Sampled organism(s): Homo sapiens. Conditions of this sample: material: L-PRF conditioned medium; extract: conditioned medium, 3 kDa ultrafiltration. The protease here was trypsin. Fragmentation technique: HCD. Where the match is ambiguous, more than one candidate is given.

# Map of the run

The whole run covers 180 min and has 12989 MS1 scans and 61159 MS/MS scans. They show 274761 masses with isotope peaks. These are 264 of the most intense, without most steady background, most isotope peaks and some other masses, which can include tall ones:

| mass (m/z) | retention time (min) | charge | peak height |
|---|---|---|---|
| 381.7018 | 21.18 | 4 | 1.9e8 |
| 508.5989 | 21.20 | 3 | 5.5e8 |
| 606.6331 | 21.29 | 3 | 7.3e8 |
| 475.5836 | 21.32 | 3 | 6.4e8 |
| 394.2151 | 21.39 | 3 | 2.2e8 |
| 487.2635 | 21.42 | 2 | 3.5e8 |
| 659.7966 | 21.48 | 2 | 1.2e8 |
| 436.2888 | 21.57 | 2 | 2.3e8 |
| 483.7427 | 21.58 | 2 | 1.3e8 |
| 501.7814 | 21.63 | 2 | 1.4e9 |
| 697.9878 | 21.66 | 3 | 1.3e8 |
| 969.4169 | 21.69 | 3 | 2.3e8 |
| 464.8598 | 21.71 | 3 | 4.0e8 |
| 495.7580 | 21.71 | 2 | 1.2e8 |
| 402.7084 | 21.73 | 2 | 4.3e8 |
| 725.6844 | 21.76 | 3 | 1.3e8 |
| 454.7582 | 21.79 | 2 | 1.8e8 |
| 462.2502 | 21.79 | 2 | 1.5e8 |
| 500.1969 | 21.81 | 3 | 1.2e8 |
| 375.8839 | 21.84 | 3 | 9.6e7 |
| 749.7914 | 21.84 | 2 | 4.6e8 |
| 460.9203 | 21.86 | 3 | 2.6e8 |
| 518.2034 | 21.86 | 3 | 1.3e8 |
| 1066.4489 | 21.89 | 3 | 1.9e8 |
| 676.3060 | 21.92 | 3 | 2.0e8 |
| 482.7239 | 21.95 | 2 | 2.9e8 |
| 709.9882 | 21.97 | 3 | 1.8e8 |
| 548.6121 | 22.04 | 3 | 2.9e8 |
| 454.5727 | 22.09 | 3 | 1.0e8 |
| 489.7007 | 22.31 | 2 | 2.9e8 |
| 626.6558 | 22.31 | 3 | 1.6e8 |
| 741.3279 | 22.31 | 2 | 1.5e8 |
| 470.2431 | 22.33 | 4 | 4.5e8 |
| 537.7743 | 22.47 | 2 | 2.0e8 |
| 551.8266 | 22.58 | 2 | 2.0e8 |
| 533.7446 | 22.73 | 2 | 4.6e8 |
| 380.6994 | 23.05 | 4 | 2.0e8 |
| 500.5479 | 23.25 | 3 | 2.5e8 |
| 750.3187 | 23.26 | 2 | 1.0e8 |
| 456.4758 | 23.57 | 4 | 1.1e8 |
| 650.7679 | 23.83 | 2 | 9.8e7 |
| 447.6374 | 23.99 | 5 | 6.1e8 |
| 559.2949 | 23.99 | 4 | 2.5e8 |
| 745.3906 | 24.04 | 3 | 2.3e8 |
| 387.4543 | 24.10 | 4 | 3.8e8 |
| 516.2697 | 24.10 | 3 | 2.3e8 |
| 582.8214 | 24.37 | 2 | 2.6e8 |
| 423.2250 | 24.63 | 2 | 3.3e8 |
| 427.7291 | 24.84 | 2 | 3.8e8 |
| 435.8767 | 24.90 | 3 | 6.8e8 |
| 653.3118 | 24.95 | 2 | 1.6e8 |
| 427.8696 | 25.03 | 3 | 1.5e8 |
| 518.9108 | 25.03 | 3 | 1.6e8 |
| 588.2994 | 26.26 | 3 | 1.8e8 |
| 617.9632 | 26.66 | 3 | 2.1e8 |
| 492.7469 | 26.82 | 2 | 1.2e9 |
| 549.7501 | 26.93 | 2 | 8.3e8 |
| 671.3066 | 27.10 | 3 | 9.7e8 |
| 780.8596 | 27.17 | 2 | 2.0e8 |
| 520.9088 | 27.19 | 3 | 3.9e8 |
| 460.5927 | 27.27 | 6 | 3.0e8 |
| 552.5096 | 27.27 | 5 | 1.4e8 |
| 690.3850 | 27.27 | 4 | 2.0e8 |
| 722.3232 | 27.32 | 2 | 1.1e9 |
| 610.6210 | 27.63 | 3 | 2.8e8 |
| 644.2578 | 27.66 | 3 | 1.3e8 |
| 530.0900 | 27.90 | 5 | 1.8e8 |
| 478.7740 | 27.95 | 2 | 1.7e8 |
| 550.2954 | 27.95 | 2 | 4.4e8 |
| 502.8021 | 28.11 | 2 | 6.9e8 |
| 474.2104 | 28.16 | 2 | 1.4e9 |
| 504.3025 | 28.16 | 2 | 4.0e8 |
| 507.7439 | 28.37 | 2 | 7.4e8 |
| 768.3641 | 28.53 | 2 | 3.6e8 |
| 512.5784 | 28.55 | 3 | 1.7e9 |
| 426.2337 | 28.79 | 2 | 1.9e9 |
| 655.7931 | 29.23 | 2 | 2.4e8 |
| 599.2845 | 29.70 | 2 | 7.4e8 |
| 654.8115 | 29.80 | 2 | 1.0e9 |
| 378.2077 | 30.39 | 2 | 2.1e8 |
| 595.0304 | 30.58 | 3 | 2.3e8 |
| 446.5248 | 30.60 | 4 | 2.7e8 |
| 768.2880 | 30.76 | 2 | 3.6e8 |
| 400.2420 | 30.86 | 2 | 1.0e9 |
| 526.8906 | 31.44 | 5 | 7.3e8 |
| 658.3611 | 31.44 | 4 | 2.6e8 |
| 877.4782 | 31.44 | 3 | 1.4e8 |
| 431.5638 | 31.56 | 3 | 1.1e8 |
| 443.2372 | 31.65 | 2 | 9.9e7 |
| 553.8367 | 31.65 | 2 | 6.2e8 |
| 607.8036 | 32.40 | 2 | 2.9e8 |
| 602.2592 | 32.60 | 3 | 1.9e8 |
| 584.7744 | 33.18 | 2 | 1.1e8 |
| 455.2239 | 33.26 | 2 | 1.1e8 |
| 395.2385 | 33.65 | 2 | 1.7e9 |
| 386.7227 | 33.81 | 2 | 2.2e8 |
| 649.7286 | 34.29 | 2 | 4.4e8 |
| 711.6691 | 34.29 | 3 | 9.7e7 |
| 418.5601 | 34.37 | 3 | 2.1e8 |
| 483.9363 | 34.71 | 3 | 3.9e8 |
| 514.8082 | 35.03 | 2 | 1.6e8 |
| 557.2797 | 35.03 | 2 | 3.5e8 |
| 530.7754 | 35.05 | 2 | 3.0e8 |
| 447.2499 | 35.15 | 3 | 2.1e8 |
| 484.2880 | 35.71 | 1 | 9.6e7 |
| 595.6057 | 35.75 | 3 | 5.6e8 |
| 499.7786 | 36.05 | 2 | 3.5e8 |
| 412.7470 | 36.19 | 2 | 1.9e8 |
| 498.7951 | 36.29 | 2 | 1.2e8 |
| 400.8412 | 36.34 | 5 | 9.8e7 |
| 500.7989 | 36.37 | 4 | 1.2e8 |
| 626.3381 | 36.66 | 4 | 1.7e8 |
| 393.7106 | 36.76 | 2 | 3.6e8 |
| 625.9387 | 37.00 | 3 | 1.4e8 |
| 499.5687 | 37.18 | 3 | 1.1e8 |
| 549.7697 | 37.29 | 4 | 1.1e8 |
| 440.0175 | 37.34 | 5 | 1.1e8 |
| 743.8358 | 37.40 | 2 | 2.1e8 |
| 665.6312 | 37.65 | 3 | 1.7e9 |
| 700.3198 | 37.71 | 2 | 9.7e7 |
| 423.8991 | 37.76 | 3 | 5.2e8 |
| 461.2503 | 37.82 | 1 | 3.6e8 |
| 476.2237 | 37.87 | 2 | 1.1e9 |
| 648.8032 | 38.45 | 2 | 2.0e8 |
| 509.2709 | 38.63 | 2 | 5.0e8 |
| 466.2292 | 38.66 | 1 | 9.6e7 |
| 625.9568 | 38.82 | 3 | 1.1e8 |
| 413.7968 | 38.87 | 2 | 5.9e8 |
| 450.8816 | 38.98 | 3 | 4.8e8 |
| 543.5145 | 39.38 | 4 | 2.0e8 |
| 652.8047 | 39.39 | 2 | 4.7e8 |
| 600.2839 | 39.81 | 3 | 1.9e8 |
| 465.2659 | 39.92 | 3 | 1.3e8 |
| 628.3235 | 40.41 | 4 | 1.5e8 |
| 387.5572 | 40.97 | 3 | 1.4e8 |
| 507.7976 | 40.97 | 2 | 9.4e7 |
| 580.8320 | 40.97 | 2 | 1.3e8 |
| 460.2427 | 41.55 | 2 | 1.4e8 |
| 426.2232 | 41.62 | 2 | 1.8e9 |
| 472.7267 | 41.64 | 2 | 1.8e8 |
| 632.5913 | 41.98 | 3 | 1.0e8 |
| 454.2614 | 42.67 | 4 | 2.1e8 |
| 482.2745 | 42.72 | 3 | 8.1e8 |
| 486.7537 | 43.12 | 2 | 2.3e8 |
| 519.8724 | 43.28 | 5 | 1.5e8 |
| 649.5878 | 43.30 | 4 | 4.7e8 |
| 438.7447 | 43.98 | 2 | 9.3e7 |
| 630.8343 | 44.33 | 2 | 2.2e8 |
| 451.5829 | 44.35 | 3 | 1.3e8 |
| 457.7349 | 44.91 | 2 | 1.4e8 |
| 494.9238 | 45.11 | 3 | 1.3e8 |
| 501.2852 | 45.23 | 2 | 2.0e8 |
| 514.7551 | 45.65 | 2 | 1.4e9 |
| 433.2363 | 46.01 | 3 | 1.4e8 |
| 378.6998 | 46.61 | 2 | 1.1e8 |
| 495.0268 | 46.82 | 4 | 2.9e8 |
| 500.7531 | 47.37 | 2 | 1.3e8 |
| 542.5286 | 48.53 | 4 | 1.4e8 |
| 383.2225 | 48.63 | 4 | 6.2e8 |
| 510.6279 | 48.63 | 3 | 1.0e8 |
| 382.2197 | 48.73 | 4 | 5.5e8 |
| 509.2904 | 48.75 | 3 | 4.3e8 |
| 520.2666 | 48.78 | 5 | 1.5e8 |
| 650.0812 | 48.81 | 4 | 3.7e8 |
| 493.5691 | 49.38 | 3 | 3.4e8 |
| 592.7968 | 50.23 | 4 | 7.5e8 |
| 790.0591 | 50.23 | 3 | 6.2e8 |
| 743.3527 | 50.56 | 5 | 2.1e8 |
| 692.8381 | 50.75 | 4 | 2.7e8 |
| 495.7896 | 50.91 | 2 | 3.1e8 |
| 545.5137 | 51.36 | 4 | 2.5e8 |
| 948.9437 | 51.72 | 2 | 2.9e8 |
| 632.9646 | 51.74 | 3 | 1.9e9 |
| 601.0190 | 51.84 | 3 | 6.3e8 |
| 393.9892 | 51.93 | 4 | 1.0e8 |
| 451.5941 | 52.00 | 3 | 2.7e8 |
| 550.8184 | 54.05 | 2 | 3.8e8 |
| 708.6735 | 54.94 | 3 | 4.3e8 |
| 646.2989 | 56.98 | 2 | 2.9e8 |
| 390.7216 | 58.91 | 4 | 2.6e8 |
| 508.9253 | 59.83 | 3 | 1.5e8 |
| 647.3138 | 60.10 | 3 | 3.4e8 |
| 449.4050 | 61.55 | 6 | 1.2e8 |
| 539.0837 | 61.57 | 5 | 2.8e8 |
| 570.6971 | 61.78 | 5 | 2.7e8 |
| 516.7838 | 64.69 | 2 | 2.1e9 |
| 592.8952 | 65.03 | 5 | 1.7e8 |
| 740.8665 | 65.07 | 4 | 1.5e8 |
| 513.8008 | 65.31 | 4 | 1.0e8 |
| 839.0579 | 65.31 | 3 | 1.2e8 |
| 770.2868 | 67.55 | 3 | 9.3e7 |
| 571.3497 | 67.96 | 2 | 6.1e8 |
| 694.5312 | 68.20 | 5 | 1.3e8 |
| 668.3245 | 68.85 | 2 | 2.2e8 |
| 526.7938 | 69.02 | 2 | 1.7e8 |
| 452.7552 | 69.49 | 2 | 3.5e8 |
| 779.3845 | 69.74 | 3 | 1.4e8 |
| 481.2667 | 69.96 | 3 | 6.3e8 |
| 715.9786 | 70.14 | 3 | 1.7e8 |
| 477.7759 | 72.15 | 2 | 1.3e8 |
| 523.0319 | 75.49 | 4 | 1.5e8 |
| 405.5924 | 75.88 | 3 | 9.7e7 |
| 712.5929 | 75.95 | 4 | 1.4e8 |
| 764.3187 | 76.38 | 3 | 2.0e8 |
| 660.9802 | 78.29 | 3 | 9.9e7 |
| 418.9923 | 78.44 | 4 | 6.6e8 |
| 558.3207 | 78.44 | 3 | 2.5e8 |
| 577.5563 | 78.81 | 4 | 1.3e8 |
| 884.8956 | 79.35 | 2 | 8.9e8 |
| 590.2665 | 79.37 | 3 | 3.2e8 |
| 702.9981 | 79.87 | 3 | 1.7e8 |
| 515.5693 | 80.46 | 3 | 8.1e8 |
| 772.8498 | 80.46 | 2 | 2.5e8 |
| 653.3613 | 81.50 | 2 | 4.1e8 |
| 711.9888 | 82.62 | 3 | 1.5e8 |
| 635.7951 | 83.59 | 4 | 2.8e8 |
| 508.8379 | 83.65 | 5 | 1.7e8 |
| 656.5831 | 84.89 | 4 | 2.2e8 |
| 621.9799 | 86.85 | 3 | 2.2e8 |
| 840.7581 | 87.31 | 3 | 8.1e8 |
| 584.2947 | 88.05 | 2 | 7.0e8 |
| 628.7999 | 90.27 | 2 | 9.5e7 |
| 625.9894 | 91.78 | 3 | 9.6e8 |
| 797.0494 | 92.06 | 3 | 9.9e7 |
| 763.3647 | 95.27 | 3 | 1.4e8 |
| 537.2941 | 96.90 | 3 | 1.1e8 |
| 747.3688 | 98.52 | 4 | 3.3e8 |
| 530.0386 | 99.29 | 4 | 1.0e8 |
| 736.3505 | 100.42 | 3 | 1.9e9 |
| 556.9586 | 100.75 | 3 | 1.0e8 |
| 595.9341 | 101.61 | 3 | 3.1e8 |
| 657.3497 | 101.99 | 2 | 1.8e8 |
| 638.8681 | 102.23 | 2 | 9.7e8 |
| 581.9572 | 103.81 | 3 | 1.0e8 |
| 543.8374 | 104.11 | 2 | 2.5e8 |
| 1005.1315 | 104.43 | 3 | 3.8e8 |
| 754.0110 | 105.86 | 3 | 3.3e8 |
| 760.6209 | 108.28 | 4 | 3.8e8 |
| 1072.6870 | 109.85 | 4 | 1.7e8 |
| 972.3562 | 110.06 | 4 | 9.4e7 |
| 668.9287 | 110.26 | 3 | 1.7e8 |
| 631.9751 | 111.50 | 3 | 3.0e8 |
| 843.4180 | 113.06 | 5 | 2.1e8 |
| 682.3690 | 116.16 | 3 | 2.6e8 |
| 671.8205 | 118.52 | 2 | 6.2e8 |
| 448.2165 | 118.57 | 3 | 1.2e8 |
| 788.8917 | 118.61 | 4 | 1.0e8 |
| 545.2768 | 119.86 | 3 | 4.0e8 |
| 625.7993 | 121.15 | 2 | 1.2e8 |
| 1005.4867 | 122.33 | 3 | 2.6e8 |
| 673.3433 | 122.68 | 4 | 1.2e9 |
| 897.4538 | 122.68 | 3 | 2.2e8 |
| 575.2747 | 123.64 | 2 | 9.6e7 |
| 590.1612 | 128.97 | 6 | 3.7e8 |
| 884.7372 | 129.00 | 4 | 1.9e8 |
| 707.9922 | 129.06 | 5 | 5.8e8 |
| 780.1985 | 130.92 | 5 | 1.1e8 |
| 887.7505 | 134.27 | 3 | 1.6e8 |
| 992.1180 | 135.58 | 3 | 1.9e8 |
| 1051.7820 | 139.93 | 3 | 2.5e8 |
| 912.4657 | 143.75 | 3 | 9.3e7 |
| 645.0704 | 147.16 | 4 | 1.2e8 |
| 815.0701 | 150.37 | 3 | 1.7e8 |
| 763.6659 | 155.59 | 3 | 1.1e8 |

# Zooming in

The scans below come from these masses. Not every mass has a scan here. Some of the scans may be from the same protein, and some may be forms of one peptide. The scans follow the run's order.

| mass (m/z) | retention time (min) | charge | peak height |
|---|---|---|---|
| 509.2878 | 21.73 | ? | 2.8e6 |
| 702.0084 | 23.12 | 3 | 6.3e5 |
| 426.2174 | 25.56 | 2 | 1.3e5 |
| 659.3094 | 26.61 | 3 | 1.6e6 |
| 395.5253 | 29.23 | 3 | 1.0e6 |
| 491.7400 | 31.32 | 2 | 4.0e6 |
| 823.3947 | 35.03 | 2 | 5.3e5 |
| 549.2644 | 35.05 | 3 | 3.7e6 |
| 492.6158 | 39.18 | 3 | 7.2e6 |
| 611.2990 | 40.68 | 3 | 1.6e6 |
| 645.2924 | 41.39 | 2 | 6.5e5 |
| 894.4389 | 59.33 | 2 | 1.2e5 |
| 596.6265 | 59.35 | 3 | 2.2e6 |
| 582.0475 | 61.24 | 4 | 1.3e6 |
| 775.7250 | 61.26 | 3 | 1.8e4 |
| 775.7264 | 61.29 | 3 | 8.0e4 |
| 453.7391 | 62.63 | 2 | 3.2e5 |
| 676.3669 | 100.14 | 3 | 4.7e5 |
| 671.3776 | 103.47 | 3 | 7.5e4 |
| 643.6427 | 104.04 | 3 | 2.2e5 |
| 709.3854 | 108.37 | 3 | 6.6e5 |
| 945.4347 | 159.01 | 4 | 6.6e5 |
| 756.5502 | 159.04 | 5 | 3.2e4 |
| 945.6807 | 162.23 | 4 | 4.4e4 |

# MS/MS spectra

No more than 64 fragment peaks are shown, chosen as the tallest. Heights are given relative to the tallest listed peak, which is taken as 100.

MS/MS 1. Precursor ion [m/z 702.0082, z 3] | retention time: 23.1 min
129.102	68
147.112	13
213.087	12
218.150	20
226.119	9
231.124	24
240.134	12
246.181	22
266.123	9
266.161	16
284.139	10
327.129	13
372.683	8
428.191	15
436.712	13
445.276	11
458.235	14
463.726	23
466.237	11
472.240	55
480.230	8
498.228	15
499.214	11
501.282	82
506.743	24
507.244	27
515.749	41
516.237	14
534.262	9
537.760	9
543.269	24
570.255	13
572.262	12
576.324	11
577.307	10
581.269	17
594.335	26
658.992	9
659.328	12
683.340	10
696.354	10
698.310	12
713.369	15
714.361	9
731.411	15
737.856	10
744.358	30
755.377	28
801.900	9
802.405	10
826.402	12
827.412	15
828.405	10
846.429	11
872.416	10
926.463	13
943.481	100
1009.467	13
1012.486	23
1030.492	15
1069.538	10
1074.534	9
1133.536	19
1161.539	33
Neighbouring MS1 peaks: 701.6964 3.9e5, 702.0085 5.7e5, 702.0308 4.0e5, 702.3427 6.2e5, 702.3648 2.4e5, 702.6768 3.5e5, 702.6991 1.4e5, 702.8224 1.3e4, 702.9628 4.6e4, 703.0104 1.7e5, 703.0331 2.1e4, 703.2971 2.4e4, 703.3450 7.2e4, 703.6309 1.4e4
Fragment matches: 147.112 [y1 +K] | 445.276 [y4 +VAQ] | 846.429 [y7 +E[Carbamidomethyl]NT] | 943.481 [y8 +P] | 1074.534 [y9 +M] | 537.760 [y9++] | 744.358 [b6] | 372.683 [b6++] | 872.416 [b7 +Q] | 436.712 [b7++] | 472.240 [b8++ +A] | 1030.492 [b9 +S] | 515.749 [b9++] | 1161.539 [b10 +M] | 581.269 [b10++] | 129.102 [y1-H2O] | 828.405 [y7-H2O] | 926.463 [y8-NH3] | 240.134 [b2-H2O] | 463.726 [b8-NH3++] | 1012.486 [b9-H2O] | 506.743 [b9-H2O++] | 507.244 [b9-NH3++] | 572.262 [b10-H2O++] | 1133.536 [a10] | 499.214 [int PE[Carbamidomethyl]NT]
Best hit: KERNTDQASMPE[Carbamidomethyl]NTVAQK
Match confidence: very weak

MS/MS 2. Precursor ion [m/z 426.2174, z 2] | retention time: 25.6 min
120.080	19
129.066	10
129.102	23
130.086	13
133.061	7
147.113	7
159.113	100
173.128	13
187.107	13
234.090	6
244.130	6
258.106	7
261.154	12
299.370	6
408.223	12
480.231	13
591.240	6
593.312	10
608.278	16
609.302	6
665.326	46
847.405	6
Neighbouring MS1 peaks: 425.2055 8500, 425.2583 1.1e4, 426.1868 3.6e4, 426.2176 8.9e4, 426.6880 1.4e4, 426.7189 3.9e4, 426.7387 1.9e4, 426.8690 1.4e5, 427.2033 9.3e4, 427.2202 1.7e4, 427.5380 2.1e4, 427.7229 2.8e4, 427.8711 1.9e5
Fragment matches: 147.113 [y1 +K] | 261.154 [y2 +N] | 408.223 [y3 +F] | 665.326 [y6 +GAE] | 187.107 [b2 +SV] | 244.130 [b3 +G] | 129.102 [y1-H2O] | 130.086 [y1-NH3] | 159.113 [a2] | 129.066 [int GA] | 120.080 [imm. F]
Best hit: SVGAEFNK
Match confidence: very strong

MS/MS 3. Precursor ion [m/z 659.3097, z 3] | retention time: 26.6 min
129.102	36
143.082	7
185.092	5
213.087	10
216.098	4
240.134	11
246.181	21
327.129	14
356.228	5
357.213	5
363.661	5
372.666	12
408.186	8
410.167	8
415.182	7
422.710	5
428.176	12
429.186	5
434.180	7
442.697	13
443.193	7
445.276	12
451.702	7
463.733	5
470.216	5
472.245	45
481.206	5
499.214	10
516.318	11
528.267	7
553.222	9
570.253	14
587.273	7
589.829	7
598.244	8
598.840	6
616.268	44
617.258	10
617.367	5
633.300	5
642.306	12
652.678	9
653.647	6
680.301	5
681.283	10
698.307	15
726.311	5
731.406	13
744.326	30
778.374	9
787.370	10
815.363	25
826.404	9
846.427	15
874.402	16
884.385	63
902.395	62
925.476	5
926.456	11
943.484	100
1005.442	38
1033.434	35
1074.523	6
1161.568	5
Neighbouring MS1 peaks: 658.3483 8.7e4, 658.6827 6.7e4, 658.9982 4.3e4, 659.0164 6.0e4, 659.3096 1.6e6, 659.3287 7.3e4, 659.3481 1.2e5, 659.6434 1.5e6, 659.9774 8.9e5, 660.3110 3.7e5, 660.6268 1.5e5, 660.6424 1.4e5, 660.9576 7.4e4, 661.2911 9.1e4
Fragment matches: 445.276 [y4] | 846.427 [y7 +E[Carbamidomethyl]NT] | 943.484 [y8 +P] | 472.245 [y8++] | 1074.523 [y9 +M] | 616.268 [b5] | 744.326 [b6 +Q] | 372.666 [b6++] | 815.363 [b7 +A] | 408.186 [b7++] | 902.395 [b8 +S] | 451.702 [b8++] | 1033.434 [b9 +M] | 129.102 [y1-H2O] | 925.476 [y8-H2O] | 926.456 [y8-NH3] | 463.733 [y8-NH3++] | 726.311 [b6-H2O] | 363.661 [b6-H2O++] | 884.385 [b8-H2O] | 442.697 [b8-H2O++] | 787.370 [a7] | 874.402 [a8] | 1005.442 [a9] | 216.098 [int NT] | 499.214 [int PE[Carbamidomethyl]NT]
Best hit: ERNTDQASMPE[Carbamidomethyl]NTVAQK
Match confidence: weak

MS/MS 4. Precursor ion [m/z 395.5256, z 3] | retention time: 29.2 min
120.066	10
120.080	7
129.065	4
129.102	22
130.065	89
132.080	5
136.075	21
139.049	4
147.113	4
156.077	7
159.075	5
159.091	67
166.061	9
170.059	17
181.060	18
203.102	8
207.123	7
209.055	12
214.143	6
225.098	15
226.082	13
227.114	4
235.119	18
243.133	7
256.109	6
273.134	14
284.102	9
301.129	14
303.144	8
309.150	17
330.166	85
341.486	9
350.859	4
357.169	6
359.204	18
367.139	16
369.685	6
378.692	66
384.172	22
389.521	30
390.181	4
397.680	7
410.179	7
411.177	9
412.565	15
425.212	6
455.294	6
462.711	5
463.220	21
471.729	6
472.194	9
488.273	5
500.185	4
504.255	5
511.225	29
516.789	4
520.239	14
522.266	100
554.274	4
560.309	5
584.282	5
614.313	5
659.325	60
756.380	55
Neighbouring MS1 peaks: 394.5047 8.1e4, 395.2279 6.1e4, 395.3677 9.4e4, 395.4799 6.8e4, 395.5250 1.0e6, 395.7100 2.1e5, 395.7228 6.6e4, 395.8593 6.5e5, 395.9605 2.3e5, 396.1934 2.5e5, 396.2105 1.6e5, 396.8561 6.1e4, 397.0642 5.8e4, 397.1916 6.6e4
Fragment matches: 203.102 [y2 +SP] | 359.204 [y3 +R] | 522.266 [y4 +Y] | 659.325 [y5 +H] | 330.166 [y5++] | 756.380 [y6 +P] | 378.692 [y6++] | 471.729 [y7++ +W] | 504.255 [y4-H2O] | 369.685 [y6-H2O++] | 463.220 [y7-NH3++] | 520.239 [y8-NH3++] | 225.098 [b2-H2O] | 226.082 [b2-NH3] | 411.177 [b3-H2O] | 389.521 [precursor-H2O+++] | 207.123 [int PH-CO] | 235.119 [int PH] | 273.134 [int NW-CO] | 301.129 [int NW] | 136.075 [imm. Y] | 159.091 [imm. W]
Best hit: QNWPHYRSP
Match confidence: very strong

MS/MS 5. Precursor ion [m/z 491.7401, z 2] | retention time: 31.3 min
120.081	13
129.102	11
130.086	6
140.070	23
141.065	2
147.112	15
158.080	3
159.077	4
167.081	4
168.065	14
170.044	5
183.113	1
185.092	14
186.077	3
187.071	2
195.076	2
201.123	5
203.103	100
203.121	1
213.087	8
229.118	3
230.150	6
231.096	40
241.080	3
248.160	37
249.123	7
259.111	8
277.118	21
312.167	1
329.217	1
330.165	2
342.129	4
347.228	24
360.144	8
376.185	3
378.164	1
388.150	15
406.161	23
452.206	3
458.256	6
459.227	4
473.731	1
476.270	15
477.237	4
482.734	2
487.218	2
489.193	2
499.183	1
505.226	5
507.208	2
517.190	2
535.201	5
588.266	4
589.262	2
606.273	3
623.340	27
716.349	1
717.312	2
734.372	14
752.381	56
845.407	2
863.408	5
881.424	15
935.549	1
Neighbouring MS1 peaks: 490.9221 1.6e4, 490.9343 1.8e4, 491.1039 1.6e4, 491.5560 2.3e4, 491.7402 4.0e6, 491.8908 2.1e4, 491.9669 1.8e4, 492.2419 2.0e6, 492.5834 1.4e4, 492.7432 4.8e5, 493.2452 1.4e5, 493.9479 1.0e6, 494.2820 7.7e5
Fragment matches: 147.112 [y1 +K] | 248.160 [y2 +T] | 347.228 [y3 +V] | 476.270 [y4 +E] | 623.340 [y5 +F] | 752.381 [y6 +E] | 881.424 [y7 +E] | 231.096 [b2 +TE] | 360.144 [b3 +E] | 507.208 [b4 +F] | 129.102 [y1-H2O] | 130.086 [y1-NH3] | 230.150 [y2-H2O] | 329.217 [y3-H2O] | 458.256 [y4-H2O] | 734.372 [y6-H2O] | 863.408 [y7-H2O] | 213.087 [b2-H2O] | 342.129 [b3-H2O] | 489.193 [b4-H2O] | 717.312 [b6-H2O] | 203.103 [a2] | 482.734 [precursor-H2O++] | 183.113 [int VT-H2O] | 201.123 [int VT] | 229.118 [int EV] | 249.123 [int EF-CO] | 277.118 [int EF] | 330.165 [int EVT] | 376.185 [int FEV] | 388.150 [int EEF-H2O] | 406.161 [int EEF] | 477.237 [int FEVT] | 505.226 [int EFEV] | 535.201 [int EEFE] | 120.081 [imm. F]
Best hit: TEEFEVTK
Match confidence: very strong

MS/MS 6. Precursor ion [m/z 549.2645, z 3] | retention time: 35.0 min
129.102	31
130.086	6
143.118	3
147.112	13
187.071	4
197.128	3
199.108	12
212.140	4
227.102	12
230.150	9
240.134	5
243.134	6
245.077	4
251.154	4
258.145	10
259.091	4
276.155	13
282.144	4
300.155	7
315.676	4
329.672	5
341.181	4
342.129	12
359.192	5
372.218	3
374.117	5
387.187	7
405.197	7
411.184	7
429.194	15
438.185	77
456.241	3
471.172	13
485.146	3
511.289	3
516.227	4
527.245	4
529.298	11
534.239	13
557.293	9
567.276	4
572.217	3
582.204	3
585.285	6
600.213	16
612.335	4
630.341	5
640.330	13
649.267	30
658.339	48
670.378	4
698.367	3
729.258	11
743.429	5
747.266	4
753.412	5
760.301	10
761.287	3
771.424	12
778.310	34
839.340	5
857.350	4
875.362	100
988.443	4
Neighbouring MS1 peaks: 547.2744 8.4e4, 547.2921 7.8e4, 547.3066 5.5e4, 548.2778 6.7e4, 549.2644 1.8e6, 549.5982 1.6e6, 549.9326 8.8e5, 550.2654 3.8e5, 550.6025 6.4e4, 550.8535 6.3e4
Fragment matches: 147.112 [y1 +K] | 276.155 [y2 +E] | 405.197 [y3 +E] | 534.239 [y4 +E] | 649.267 [y5 +D] | 778.310 [y6 +E] | 875.362 [y7 +P] | 438.185 [y7++] | 988.443 [y8 +L] | 230.150 [b2 +TK] | 359.192 [b3 +E] | 529.298 [b5 +GL] | 658.339 [b6 +E] | 329.672 [b6++] | 771.424 [b7 +L] | 129.102 [y1-H2O] | 130.086 [y1-NH3] | 258.145 [y2-H2O] | 387.187 [y3-H2O] | 516.227 [y4-H2O] | 760.301 [y6-H2O] | 761.287 [y6-NH3] | 857.350 [y7-H2O] | 212.140 [b2-H2O] | 341.181 [b3-H2O] | 511.289 [b5-H2O] | 640.330 [b6-H2O] | 753.412 [b7-H2O] | 630.341 [a6] | 743.429 [a7] | 187.071 [int EG] | 199.108 [int PE-CO] | 227.102 [int PE] | 243.134 [int LE] | 245.077 [int ED] | 259.091 [int EE] | 282.144 [int EGL-H2O] | 300.155 [int EGL] | 342.129 [int PED] | 374.117 [int EDE] | 471.172 [int PEDE] | 600.213 [int PEDEE] | 729.258 [int PEDEEE]
Best hit: TKEGLELPEDEEEK
Match confidence: very strong

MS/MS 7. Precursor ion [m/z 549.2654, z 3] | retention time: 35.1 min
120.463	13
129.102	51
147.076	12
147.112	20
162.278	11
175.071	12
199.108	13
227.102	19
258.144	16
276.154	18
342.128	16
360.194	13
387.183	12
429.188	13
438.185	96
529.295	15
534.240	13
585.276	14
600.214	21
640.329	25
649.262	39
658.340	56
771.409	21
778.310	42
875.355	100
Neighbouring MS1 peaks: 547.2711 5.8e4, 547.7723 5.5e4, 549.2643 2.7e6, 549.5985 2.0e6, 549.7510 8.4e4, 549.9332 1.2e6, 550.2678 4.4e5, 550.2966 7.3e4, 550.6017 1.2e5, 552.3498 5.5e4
Same precursor as scan 6 and at about the same time. Recurring here: that scan's b6, y1, y2, y4, y5, y6, y7 and y7++.
Fragment matches: 147.112 [y1 +K] | 276.154 [y2 +E] | 534.240 [y4 +EE] | 649.262 [y5 +D] | 778.310 [y6 +E] | 875.355 [y7 +P] | 438.185 [y7++] | 529.295 [b5] | 658.340 [b6 +E] | 129.102 [y1-H2O] | 258.144 [y2-H2O] | 387.183 [y3-H2O] | 640.329 [b6-H2O] | 199.108 [int PE-CO] | 227.102 [int PE] | 342.128 [int PED] | 600.214 [int PEDEE]
Best hit: TKEGLELPEDEEEK
Match confidence: very strong

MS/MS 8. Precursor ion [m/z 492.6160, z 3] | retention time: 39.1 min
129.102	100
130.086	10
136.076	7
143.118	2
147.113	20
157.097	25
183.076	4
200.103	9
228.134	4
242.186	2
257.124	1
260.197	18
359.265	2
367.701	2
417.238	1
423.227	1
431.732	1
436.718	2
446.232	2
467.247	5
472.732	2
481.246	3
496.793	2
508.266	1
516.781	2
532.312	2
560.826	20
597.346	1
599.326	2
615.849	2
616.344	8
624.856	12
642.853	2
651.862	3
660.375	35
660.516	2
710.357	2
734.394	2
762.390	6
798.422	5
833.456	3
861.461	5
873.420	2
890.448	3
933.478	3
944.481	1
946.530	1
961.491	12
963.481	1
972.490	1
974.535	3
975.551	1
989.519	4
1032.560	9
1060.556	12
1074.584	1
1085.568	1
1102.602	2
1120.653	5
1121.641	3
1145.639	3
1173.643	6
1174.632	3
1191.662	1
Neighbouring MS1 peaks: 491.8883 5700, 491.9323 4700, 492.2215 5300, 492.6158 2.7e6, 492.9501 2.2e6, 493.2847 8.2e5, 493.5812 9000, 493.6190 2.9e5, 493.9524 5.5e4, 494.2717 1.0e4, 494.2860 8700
Fragment matches: 147.113 [y1 +K] | 260.197 [y2 +L] | 359.265 [y3 +V] | 496.793 [y8++] | 532.312 [y9++ +A] | 1120.653 [y10 +G] | 560.826 [y10++] | 624.856 [y11++ +Q] | 660.375 [y12++ +A] | 157.097 [b2 +GV] | 228.134 [b3 +A] | 130.086 [y1-NH3] | 242.186 [y2-H2O] | 615.849 [y11-H2O++] | 616.344 [y11-NH3++] | 651.862 [y12-NH3++] | 129.102 [a2] | 200.103 [int AQ] | 257.124 [int AQG] | 136.076 [imm. Y]
Best hit: GVAQGALRSNYVLK
Match confidence: very strong

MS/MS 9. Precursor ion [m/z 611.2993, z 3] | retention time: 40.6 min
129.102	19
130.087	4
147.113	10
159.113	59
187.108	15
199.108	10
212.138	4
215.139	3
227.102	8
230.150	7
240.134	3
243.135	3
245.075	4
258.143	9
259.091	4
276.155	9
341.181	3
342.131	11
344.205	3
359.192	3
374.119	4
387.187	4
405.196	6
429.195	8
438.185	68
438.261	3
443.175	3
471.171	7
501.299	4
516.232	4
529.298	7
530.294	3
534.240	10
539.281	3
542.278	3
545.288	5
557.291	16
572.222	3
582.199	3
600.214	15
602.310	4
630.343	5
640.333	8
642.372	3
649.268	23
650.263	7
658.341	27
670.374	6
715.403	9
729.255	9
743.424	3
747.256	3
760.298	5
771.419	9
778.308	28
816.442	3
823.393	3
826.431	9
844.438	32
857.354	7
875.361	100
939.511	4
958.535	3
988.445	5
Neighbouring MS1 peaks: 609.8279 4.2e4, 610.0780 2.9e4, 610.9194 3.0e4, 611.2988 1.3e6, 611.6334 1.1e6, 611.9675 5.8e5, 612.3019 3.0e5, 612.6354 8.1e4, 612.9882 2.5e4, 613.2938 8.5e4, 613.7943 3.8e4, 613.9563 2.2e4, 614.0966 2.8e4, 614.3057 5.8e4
Relative to scan 7, this peptide measures about 186.10 Da heavier. Recurring here: that scan's y1, y2, y4, y5, y6, y7 and y7++. Shifted by that mass: that scan's b5 to 715.403 (b7 here), b6 to 844.438 (b8 here).
Fragment matches: 147.113 [y1 +K] | 276.155 [y2 +E] | 405.196 [y3 +E] | 534.240 [y4 +E] | 649.268 [y5 +D] | 778.308 [y6 +E] | 875.361 [y7 +P] | 438.185 [y7++] | 988.445 [y8 +L] | 823.393 [y14++] | 187.108 [b2 +SV] | 545.288 [b5 +TKE] | 602.310 [b6 +G] | 715.403 [b7 +L] | 844.438 [b8 +E] | 129.102 [y1-H2O] | 130.087 [y1-NH3] | 258.143 [y2-H2O] | 387.187 [y3-H2O] | 516.232 [y4-H2O] | 760.298 [y6-H2O] | 857.354 [y7-H2O] | 826.431 [b8-H2O] | 939.511 [b9-H2O] | 159.113 [a2] | 816.442 [a8] | 199.108 [int PE-CO] | 212.138 [int TK-H2O] | 215.139 [int LE-CO] | 227.102 [int PE] | 230.150 [int TK] | 243.135 [int LE] | 245.075 [int ED] | 259.091 [int EE] | 341.181 [int TKE-H2O] | 342.131 [int PED] | 359.192 [int TKE] | 374.119 [int EDE] | 429.195 [int EGLE] | 471.171 [int PEDE] | 600.214 [int PEDEE] | 729.255 [int PEDEEE]
Best hit: SVTKEGLELPEDEEEK
Match confidence: very strong

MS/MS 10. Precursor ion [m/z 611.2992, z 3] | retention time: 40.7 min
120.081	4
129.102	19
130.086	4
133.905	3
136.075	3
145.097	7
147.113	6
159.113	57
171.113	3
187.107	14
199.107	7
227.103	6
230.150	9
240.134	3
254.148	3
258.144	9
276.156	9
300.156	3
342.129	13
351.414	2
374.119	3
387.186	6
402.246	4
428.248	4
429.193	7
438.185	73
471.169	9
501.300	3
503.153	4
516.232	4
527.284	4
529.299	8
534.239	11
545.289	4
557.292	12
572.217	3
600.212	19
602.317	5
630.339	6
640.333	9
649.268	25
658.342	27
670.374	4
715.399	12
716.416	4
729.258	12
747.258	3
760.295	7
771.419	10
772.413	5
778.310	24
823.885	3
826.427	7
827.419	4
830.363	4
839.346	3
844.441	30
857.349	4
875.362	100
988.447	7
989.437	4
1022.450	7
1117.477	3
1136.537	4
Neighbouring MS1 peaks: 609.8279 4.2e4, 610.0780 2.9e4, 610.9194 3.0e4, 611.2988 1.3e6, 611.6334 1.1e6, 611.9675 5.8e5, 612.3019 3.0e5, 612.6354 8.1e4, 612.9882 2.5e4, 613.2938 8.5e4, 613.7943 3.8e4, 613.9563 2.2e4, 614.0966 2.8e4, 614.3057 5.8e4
The same precursor as scan 9 and at about the same time. Recurring here: scan 9's y1, y2, y4, y5, y6, y7, y7++ and y8.
Fragment matches: 147.113 [y1 +K] | 276.156 [y2 +E] | 534.239 [y4 +EE] | 649.268 [y5 +D] | 778.310 [y6 +E] | 875.362 [y7 +P] | 438.185 [y7++] | 988.447 [y8 +L] | 187.107 [b2 +SV] | 545.289 [b5 +TKE] | 602.317 [b6 +G] | 715.399 [b7 +L] | 844.441 [b8 +E] | 129.102 [y1-H2O] | 130.086 [y1-NH3] | 258.144 [y2-H2O] | 387.186 [y3-H2O] | 516.232 [y4-H2O] | 760.295 [y6-H2O] | 857.349 [y7-H2O] | 527.284 [b5-H2O] | 826.427 [b8-H2O] | 827.419 [b8-NH3] | 159.113 [a2] | 171.113 [int GL] | 199.107 [int PE-CO] | 227.103 [int PE] | 230.150 [int TK] | 300.156 [int EGL] | 342.129 [int PED] | 374.119 [int EDE] | 428.248 [int KEGL] | 471.169 [int PEDE] | 600.212 [int PEDEE] | 729.258 [int PEDEEE]
Best hit: SVTKEGLELPEDEEEK
Match confidence: very strong

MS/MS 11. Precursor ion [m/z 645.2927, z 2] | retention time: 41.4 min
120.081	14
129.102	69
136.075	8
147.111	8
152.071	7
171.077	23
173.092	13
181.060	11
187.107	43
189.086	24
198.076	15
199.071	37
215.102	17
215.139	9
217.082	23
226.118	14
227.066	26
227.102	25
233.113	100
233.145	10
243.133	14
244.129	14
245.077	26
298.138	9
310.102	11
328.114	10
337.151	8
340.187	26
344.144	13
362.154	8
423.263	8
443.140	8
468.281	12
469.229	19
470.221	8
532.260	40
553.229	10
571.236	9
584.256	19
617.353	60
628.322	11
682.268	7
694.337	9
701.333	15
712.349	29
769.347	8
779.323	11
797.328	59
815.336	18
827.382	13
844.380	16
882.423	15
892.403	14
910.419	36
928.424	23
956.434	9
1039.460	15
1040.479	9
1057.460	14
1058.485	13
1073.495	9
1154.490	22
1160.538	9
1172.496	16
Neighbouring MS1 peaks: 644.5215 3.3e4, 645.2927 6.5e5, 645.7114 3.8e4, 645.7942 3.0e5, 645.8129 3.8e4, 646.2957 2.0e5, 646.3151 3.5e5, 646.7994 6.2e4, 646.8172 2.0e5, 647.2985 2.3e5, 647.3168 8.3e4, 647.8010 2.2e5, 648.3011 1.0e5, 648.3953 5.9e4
Fragment matches: 233.113 [y2 +DV] | 362.154 [y3 +E] | 701.333 [y6 +PEI] | 1073.495 [y9 +EDK] | 1160.538 [y10 +S] | 217.082 [b2 +ES] | 815.336 [b7] | 928.424 [b8 +I] | 1057.460 [b9 +E] | 1172.496 [b10 +D] | 215.102 [y2-H2O] | 344.144 [y3-H2O] | 199.071 [b2-H2O] | 328.114 [b3-H2O] | 443.140 [b4-H2O] | 571.236 [b5-H2O] | 797.328 [b7-H2O] | 910.419 [b8-H2O] | 1039.460 [b9-H2O] | 1154.490 [b10-H2O] | 189.086 [a2] | 340.187 [int PEI] | 468.281 [int KPEI] | 469.229 [int PEIE] | 470.221 [int EDKP] | 584.256 [int PEIED]
Best hit: ESEDKPEIEDV
Match confidence: very strong

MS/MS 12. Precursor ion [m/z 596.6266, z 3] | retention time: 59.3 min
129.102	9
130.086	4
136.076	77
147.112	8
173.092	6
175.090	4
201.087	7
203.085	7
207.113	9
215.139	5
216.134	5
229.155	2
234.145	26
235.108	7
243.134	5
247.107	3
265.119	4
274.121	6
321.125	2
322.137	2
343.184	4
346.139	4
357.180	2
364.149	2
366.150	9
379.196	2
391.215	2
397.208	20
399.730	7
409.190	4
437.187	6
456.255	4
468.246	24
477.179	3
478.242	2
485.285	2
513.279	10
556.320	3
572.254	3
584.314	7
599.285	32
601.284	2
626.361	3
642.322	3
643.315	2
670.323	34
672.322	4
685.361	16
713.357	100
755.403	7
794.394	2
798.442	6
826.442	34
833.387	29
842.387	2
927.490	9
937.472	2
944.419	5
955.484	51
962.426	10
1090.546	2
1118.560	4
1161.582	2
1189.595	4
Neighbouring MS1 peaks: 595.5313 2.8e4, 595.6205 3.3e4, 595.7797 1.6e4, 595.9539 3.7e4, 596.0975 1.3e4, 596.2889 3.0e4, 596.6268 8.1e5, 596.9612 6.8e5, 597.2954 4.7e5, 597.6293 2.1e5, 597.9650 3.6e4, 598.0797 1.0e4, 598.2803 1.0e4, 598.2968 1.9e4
Fragment matches: 147.112 [y1 +K] | 234.145 [y2 +S] | 397.208 [y3 +Y] | 468.246 [y4 +A] | 599.285 [y5 +M] | 670.323 [y6 +A] | 833.387 [y7 +Y] | 962.426 [y8 +E] | 794.394 [y14++] | 201.087 [b2 +AE] | 456.255 [b4 +VR] | 513.279 [b5 +G] | 584.314 [b6 +A] | 713.357 [b7 +E] | 357.180 [b7++] | 826.442 [b8 +I] | 955.484 [b9 +E] | 478.242 [b9++] | 1189.595 [b11 +YA] | 129.102 [y1-H2O] | 130.086 [y1-NH3] | 216.134 [y2-H2O] | 379.196 [y3-H2O] | 944.419 [y8-H2O] | 937.472 [b9-H2O] | 173.092 [a2] | 485.285 [a5] | 556.320 [a6] | 685.361 [a7] | 798.442 [a8] | 927.490 [a9] | 1161.582 [a11] | 175.090 [int AM-CO] | 203.085 [int AM] | 207.113 [int YA-CO] | 215.139 [int EI-CO] | 235.108 [int YA] | 243.134 [int EI] | 274.121 [int AMA] | 322.137 [int AYS] | 346.139 [int EYA-H2O] | 364.149 [int EYA] | 366.150 [int YAM] | 437.187 [int YAMA] | 136.076 [imm. Y]
Best hit: AEVRGAEIEYAMAYSK
Match confidence: very strong

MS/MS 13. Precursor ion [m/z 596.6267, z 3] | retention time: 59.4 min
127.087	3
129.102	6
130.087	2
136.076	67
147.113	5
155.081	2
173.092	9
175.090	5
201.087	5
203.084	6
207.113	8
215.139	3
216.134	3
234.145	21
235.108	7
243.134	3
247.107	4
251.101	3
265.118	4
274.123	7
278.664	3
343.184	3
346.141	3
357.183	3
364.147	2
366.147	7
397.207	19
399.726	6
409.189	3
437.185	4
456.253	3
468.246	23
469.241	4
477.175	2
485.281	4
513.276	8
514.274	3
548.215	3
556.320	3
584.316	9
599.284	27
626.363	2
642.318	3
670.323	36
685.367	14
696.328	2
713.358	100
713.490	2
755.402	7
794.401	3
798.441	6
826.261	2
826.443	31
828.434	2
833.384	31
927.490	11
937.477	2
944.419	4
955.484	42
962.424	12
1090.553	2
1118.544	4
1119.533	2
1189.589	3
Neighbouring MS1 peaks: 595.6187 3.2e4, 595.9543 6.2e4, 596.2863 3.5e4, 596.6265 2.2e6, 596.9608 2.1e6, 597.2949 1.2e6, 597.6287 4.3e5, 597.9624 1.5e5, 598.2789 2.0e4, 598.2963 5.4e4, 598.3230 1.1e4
The same precursor as scan 12 and at about the same time. The peaks in common include scan 12's y2, y3, y4, y5, y6, y7, y8 and y14++.
Fragment matches: 147.113 [y1 +K] | 234.145 [y2 +S] | 397.207 [y3 +Y] | 468.246 [y4 +A] | 599.284 [y5 +M] | 670.323 [y6 +A] | 833.384 [y7 +Y] | 962.424 [y8 +E] | 794.401 [y14++] | 201.087 [b2 +AE] | 456.253 [b4 +VR] | 513.276 [b5 +G] | 584.316 [b6 +A] | 713.358 [b7 +E] | 357.183 [b7++] | 826.443 [b8 +I] | 955.484 [b9 +E] | 1118.544 [b10 +Y] | 1189.589 [b11 +A] | 696.328 [b13++ +MA] | 129.102 [y1-H2O] | 130.087 [y1-NH3] | 216.134 [y2-H2O] | 944.419 [y8-H2O] | 937.477 [b9-H2O] | 469.241 [b9-H2O++] | 173.092 [a2] | 485.281 [a5] | 556.320 [a6] | 685.367 [a7] | 798.441 [a8] | 927.490 [a9] | 1090.553 [a10] | 175.090 [int AM-CO] | 203.084 [int AM] | 207.113 [int YA-CO] | 215.139 [int EI-CO] | 235.108 [int YA] | 243.134 [int EI] | 251.101 [int YS] | 274.123 [int AMA] | 366.147 [int YAM] | 437.185 [int YAMA] | 136.076 [imm. Y]
Best hit: AEVRGAEIEYAMAYSK
Match confidence: very strong

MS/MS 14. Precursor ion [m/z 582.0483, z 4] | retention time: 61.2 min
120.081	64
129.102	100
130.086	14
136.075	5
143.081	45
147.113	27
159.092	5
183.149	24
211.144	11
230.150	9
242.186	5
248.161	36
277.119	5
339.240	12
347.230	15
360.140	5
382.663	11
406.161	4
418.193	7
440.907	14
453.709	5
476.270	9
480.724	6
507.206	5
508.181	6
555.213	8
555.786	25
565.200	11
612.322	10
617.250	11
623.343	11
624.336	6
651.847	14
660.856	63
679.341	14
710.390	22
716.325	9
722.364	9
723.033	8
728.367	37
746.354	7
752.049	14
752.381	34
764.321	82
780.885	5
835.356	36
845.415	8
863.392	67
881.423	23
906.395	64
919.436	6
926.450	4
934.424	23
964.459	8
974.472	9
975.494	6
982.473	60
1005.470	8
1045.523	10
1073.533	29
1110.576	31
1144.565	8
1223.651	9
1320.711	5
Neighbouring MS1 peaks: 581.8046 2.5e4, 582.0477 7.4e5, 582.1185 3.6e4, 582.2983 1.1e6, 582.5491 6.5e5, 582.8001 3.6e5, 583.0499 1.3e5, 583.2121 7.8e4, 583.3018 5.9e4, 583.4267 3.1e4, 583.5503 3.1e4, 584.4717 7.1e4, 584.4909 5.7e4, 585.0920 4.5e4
Compared with scan 5, this peptide measures about 1342.70 Da heavier. Recurring here: that scan's y1, y2, y3, y4, y5, y6 and y7.
Fragment matches: 147.113 [y1 +K] | 248.161 [y2 +T] | 347.230 [y3 +V] | 476.270 [y4 +E] | 623.343 [y5 +F] | 752.381 [y6 +E] | 881.423 [y7 +E] | 982.473 [y8 +T] | 1110.576 [y9 +K] | 555.786 [y9++] | 1223.651 [y10 +L] | 612.322 [y10++] | 1320.711 [y11 +P] | 660.856 [y11++] | 440.907 [y11+++] | 710.390 [y12++ +V] | 679.341 [y17+++] | 728.367 [y18+++ +F] | 752.049 [y19+++ +A] | 143.081 [b2 +AA] | 906.395 [b8] | 453.709 [b8++] | 1005.470 [b9 +V] | 129.102 [y1-H2O] | 130.086 [y1-NH3] | 230.150 [y2-H2O] | 964.459 [y8-H2O] | 651.847 [y11-H2O++] | 183.149 [int PL-CO] | 211.144 [int PL] | 242.186 [int LK] | 277.119 [int FE] | 339.240 [int PLK] | 360.140 [int TEE] | 406.161 [int EEF] | 507.206 [int TEEF] | 120.081 [imm. F]
Best hit: AAFERESDVPLKTEEFEVTK
Match confidence: very strong

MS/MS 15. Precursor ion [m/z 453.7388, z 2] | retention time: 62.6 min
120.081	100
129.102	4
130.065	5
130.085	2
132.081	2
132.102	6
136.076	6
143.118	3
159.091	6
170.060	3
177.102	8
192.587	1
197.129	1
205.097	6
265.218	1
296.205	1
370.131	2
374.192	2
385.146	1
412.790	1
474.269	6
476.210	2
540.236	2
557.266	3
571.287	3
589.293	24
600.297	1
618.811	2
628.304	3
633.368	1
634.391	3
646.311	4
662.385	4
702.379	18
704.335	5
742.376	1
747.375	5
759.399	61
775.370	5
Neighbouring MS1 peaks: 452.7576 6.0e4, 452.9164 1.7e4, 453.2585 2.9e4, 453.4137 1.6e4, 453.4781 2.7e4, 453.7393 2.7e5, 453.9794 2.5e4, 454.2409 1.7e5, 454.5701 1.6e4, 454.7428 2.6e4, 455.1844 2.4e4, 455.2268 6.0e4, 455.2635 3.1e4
Fragment matches: 476.210 [y4] | 589.293 [y5 +I] | 702.379 [y6 +L] | 759.399 [y7 +G] | 205.097 [b2 +FG] | 129.102 [y1-H2O] | 130.085 [y1-NH3] | 571.287 [y5-H2O] | 742.376 [y7-NH3] | 177.102 [a2] | 120.081 [imm. F]
Best hit: FGLIQ[Ammonia-loss]SMK
Match confidence: very weak

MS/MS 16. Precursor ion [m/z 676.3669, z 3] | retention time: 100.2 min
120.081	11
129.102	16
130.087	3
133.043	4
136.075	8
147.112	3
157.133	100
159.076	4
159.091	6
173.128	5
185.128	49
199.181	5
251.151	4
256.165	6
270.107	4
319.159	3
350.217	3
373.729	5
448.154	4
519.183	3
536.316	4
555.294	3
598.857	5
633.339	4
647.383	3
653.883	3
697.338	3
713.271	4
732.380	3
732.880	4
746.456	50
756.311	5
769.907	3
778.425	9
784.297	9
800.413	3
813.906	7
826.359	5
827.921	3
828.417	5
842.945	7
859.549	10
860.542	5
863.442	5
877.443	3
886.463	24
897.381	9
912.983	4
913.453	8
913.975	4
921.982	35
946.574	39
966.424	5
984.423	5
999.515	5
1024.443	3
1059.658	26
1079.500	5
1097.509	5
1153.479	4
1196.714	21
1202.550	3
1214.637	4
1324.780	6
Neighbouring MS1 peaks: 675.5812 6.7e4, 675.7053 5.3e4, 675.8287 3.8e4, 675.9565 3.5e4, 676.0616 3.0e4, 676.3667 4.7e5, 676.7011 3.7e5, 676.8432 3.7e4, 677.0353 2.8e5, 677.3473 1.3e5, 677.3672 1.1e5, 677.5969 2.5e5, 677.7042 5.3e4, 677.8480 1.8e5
Fragment matches: 536.316 [y4] | 746.456 [y6 +PL] | 373.729 [y6++] | 859.549 [y7 +L] | 946.574 [y8 +S] | 1059.658 [y9 +L] | 1196.714 [y10 +H] | 598.857 [y10++] | 1324.780 [y11 +Q] | 778.425 [y13++ +C[Carbamidomethyl]A] | 842.945 [y14++ +E] | 886.463 [y15++ +S] | 921.982 [y16++ +A] | 185.128 [b2 +AL] | 256.165 [b3 +A] | 653.883 [y11-H2O++] | 769.907 [y13-NH3++] | 912.983 [y16-H2O++] | 157.133 [a2] | 159.076 [int AS] | 251.151 [int HL] | 133.043 [imm. C(cam)] | 136.075 [imm. Y]
Best hit: ALASEC[Carbamidomethyl]AQHLSLPLRYVV
Match confidence: very strong

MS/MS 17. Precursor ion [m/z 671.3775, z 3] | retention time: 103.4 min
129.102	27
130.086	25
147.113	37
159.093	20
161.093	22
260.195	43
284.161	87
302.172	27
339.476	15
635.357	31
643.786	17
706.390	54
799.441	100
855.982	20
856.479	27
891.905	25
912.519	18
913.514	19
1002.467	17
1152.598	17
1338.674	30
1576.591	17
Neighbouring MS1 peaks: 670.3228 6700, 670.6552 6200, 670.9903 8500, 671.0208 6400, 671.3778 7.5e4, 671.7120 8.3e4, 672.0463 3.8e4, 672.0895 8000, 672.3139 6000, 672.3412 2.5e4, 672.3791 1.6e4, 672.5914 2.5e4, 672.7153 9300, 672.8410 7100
Fragment matches: 147.113 [y1 +K] | 260.195 [y2 +L] | 635.357 [y11++] | 706.390 [y13++ +AA] | 799.441 [y14++ +W] | 855.982 [y15++ +I] | 912.519 [y16++ +L] | 302.172 [b3 +STL] | 129.102 [y1-H2O] | 130.086 [y1-NH3] | 284.161 [b3-H2O] | 161.093 [a2] | 159.093 [imm. W] | 856.479 [y15++ isotope]
Best hit: STLIWAAPRLQSEVAELK
Match confidence: strong

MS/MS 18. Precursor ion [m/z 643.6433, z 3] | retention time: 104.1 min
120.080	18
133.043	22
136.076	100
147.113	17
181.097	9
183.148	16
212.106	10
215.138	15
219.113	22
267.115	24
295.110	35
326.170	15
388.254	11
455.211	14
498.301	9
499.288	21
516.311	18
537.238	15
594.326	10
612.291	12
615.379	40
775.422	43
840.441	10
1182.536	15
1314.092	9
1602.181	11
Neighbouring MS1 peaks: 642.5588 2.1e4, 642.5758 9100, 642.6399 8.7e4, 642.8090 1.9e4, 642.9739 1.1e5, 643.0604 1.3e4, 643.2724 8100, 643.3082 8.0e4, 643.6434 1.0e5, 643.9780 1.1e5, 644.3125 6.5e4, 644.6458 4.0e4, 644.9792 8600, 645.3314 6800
Fragment matches: 147.113 [y1 +K] | 388.254 [y3 +QL] | 516.311 [y4 +Q] | 615.379 [y5 +V] | 1182.536 [y9] | 295.110 [b2 +YM] | 537.238 [b4 +IE] | 498.301 [y4-H2O] | 499.288 [y4-NH3] | 267.115 [a2] | 326.170 [int PID] | 455.211 [int EPID] | 133.043 [imm. C(cam)] | 136.076 [imm. Y]
Best hit: YMIEPIDEYC[Carbamidomethyl]VQQLK
Match confidence: very strong

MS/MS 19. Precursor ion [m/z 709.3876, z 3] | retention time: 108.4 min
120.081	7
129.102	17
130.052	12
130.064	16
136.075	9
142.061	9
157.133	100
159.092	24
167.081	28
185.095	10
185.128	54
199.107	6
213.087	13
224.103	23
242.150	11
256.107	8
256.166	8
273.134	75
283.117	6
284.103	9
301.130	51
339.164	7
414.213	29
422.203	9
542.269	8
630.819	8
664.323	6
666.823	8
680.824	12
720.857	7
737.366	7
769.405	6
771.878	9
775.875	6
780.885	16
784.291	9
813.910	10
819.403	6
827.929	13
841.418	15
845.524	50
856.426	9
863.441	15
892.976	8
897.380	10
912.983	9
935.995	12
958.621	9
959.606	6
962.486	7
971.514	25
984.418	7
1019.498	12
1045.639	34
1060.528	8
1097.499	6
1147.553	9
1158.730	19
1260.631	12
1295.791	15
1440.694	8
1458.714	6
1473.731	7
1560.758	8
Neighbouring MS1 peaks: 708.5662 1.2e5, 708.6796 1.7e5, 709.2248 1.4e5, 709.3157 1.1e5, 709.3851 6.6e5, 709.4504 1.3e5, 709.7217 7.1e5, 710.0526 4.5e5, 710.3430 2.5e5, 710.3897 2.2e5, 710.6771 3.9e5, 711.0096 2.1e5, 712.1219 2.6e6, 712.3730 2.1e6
Relative to scan 16, the neutral mass is about 99.06 Da heavier. Recurring here: that scan's b2 and b3. Shifted by that mass, divided by the ion's charge: scan 16's y6 to 845.524 (y7 here), y8 to 1045.639 (y9 here), y9 to 1158.730 (y10 here), y10 to 1295.791 (y11 here), y15++ to 935.995 (y16++ here).
Fragment matches: 845.524 [y7] | 1045.639 [y9 +SL] | 1158.730 [y10 +L] | 1295.791 [y11 +H] | 935.995 [y16++] | 971.514 [y17++ +A] | 185.128 [b2 +AL] | 256.166 [b3 +A] | 157.133 [a2] | 136.075 [imm. Y]
Best hit: ALASEC[Carbamidomethyl]AQHLSLPLRYVVV
Match confidence: strong

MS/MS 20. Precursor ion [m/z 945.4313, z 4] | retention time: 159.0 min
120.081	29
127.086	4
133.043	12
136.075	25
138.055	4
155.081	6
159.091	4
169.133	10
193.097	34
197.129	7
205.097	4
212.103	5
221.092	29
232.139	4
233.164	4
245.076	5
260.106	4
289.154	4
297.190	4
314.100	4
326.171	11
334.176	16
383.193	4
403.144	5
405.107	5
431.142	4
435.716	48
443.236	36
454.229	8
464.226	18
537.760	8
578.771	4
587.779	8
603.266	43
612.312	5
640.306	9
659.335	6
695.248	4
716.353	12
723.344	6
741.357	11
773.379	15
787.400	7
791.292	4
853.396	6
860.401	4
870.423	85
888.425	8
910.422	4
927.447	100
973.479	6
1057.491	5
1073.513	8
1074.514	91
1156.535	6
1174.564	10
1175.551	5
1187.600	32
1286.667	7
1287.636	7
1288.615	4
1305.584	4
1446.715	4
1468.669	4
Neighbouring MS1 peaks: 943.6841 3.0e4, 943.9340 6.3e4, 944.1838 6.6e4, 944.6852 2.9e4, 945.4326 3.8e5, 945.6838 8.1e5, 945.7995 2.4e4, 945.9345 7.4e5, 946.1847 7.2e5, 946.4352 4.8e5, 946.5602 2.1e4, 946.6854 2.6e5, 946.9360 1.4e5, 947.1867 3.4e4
Fragment matches: 232.139 [y2 +GR] | 443.236 [y4 +PN] | 603.266 [y5 +C[Carbamidomethyl]] | 773.379 [y7 +GL] | 870.423 [y8 +P] | 435.716 [y8++] | 927.447 [y9 +G] | 464.226 [y9++] | 537.760 [y10++ +F] | 1187.600 [y11 +I] | 1286.667 [y12 +V] | 221.092 [b2 +GY] | 334.176 [b3 +I] | 659.335 [b6 +PVE] | 787.400 [b8 +GA] | 973.479 [b9 +W] | 1074.514 [b10 +T] | 853.396 [y8-NH3] | 910.422 [y9-NH3] | 1057.491 [y10-NH3] | 193.097 [a2] | 127.086 [int GP-CO] | 155.081 [int GP] | 169.133 [int PV-CO] | 197.129 [int PV] | 205.097 [int FG] | 212.103 [int PN] | 245.076 [int DE] | 260.106 [int C[Carbamidomethyl]V] | 326.171 [int PVE] | 383.193 [int PVEG] | 403.144 [int TDAD] | 405.107 [int DEC[Carbamidomethyl]] | 431.142 [int DADE] | 454.229 [int PVEGA] | 640.306 [int PVEGAW] | 120.081 [imm. F] | 133.043 [imm. C(cam)] | 136.075 [imm. Y] | 159.091 [imm. W]
Best hit: GYIPVEGAWTFGQTMYTDADEC[Carbamidomethyl]VIFGPGLC[Carbamidomethyl]PNGR
Match confidence: very strong

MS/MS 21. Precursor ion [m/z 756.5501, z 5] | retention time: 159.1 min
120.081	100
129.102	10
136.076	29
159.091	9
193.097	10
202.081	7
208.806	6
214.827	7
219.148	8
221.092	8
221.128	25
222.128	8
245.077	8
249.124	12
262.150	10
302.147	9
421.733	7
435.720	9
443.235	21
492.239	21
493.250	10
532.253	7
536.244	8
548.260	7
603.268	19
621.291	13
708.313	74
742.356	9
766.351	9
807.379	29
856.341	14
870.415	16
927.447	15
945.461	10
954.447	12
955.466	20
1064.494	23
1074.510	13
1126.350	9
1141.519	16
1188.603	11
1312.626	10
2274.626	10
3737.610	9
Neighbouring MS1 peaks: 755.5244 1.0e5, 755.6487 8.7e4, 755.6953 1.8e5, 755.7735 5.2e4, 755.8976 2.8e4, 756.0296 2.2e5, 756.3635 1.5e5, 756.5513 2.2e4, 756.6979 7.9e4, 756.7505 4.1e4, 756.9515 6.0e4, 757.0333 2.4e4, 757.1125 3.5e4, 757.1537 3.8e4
Same neutral mass as scan 20, at another charge and at about the same time. Recurring here: that scan's b2, b10, y4, y5, y8, y8++ and y9.
Fragment matches: 443.235 [y4] | 603.268 [y5 +C[Carbamidomethyl]] | 870.415 [y8 +PGL] | 435.720 [y8++] | 927.447 [y9 +G] | 221.092 [b2 +GY] | 1074.510 [b10] | 955.466 [b9-H2O] | 193.097 [a2] | 120.081 [imm. F] | 136.076 [imm. Y] | 159.091 [imm. W]
Best hit: GYIPVEGAWTFGQTMYTDADEC[Carbamidomethyl]VIFGPGLC[Carbamidomethyl]PNGR
Match confidence: weak

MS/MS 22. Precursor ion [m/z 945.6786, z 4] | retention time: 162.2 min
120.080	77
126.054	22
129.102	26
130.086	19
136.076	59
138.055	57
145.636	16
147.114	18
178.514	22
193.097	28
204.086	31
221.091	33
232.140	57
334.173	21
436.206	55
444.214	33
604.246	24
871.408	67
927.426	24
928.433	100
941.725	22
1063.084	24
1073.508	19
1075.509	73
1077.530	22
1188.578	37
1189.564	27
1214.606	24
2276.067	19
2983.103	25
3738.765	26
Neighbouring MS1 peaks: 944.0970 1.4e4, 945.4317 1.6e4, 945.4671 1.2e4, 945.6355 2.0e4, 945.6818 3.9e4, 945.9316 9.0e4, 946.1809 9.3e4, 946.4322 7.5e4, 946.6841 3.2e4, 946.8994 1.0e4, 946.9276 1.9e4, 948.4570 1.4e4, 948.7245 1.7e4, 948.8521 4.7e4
Against scan 20, this peptide measures about 0.99 Da heavier. The peaks in common include that scan's b2, b3 and y2. Shifted by that mass, divided by the ion's charge: scan 20's y4 to 444.214, y5 to 604.246, y8 to 871.408, y8++ to 436.206, y9 to 928.433.
Fragment matches: 232.140 [y2 +GR] | 444.214 [y4 +PN[Deamidated]] | 604.246 [y5 +C[Carbamidomethyl]] | 871.408 [y8 +PGL] | 436.206 [y8++] | 928.433 [y9 +G] | 1075.509 [y10 +F] | 1188.578 [y11 +I] | 221.091 [b2 +GY] | 334.173 [b3 +I] | 193.097 [a2] | 120.080 [imm. F] | 136.076 [imm. Y]
Best hit: GYIPVEGAWTFGQTMYTDADEC[Carbamidomethyl]VIFGPGLC[Carbamidomethyl]PN[Deamidated]GR
Match confidence: strong

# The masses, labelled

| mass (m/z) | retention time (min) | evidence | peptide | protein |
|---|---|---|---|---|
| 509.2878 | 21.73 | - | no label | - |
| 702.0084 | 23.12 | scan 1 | KERNTDQASMPE[Carbamidomethyl]NTVAQK (only a guess) | MYH10, if the peptide is right |
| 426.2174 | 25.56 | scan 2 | SVGAEFNK | C9 |
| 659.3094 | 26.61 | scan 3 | ERNTDQASMPE[Carbamidomethyl]NTVAQK (only a guess) | MYH10, if the peptide is right |
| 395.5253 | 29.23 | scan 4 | QNWPHYRSP | PGLYRP1 |
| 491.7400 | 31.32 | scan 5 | TEEFEVTK | MYDGF |
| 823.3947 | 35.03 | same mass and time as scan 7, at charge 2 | TKEGLELPEDEEEK | HSP90AA1 (or a close relative) |
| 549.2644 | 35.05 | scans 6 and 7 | TKEGLELPEDEEEK | HSP90AA1 (or a close relative) |
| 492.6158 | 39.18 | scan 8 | GVAQGALRSNYVLK | PGLYRP1 |
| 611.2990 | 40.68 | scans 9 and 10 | SVTKEGLELPEDEEEK | HSP90AA1 (or a close relative) |
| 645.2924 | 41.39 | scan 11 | ESEDKPEIEDV | HSP90AA1 |
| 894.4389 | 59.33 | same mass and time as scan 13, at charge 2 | AEVRGAEIEYAMAYSK | MYDGF |
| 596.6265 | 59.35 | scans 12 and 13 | AEVRGAEIEYAMAYSK | MYDGF |
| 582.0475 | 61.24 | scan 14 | AAFERESDVPLKTEEFEVTK | MYDGF |
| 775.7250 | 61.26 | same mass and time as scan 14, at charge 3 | AAFERESDVPLKTEEFEVTK | MYDGF |
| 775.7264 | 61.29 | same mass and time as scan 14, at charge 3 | AAFERESDVPLKTEEFEVTK | MYDGF |
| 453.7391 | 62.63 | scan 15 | FGLIQ[Ammonia-loss]SMK (only a guess) | IST1, if the peptide is right |
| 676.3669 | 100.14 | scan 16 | ALASEC[Carbamidomethyl]AQHLSLPLRYVV | PGLYRP1 |
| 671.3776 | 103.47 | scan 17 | STLIWAAPRLQSEVAELK | IST1 |
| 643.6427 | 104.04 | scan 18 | YMIEPIDEYC[Carbamidomethyl]VQQLK | HSP90AA1 |
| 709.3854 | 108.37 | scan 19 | ALASEC[Carbamidomethyl]AQHLSLPLRYVVV | PGLYRP1 |
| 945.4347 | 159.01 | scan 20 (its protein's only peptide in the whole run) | GYIPVEGAWTFGQTMYTDADEC[Carbamidomethyl]VIFGPGLC[Carbamidomethyl]PNGR | LTBP2 (rests on one peptide) |
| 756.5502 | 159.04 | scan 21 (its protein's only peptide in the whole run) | GYIPVEGAWTFGQTMYTDADEC[Carbamidomethyl]VIFGPGLC[Carbamidomethyl]PNGR (uncertain) | LTBP2, if the peptide is right (rests on one peptide) |
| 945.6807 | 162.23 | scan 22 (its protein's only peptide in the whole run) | GYIPVEGAWTFGQTMYTDADEC[Carbamidomethyl]VIFGPGLC[Carbamidomethyl]PN[Deamidated]GR | LTBP2 (rests on one peptide) |

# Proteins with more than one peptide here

- Scans 4, 8, 16 and 19: 4 peptides of Peptidoglycan recognition protein 1 (PGLYRP1, O75594). These scans cover residues 41-59, 155-168 and 188-196 of its 196 residues.
- Scans 5, 12, 13 and 14: 3 peptides of Myeloid-derived growth factor (MYDGF, Q969H8). These scans cover residues 110-145 of its 173 residues.
- Scans 6, 7, 9, 10, 11 and 18: 4 peptides of Heat shock protein HSP 90-alpha (HSP90AA1, P07900). These scans cover residues 251-261, 520-534 and 543-558 of its 732 residues. 2 of the peptides could also come from a close relative.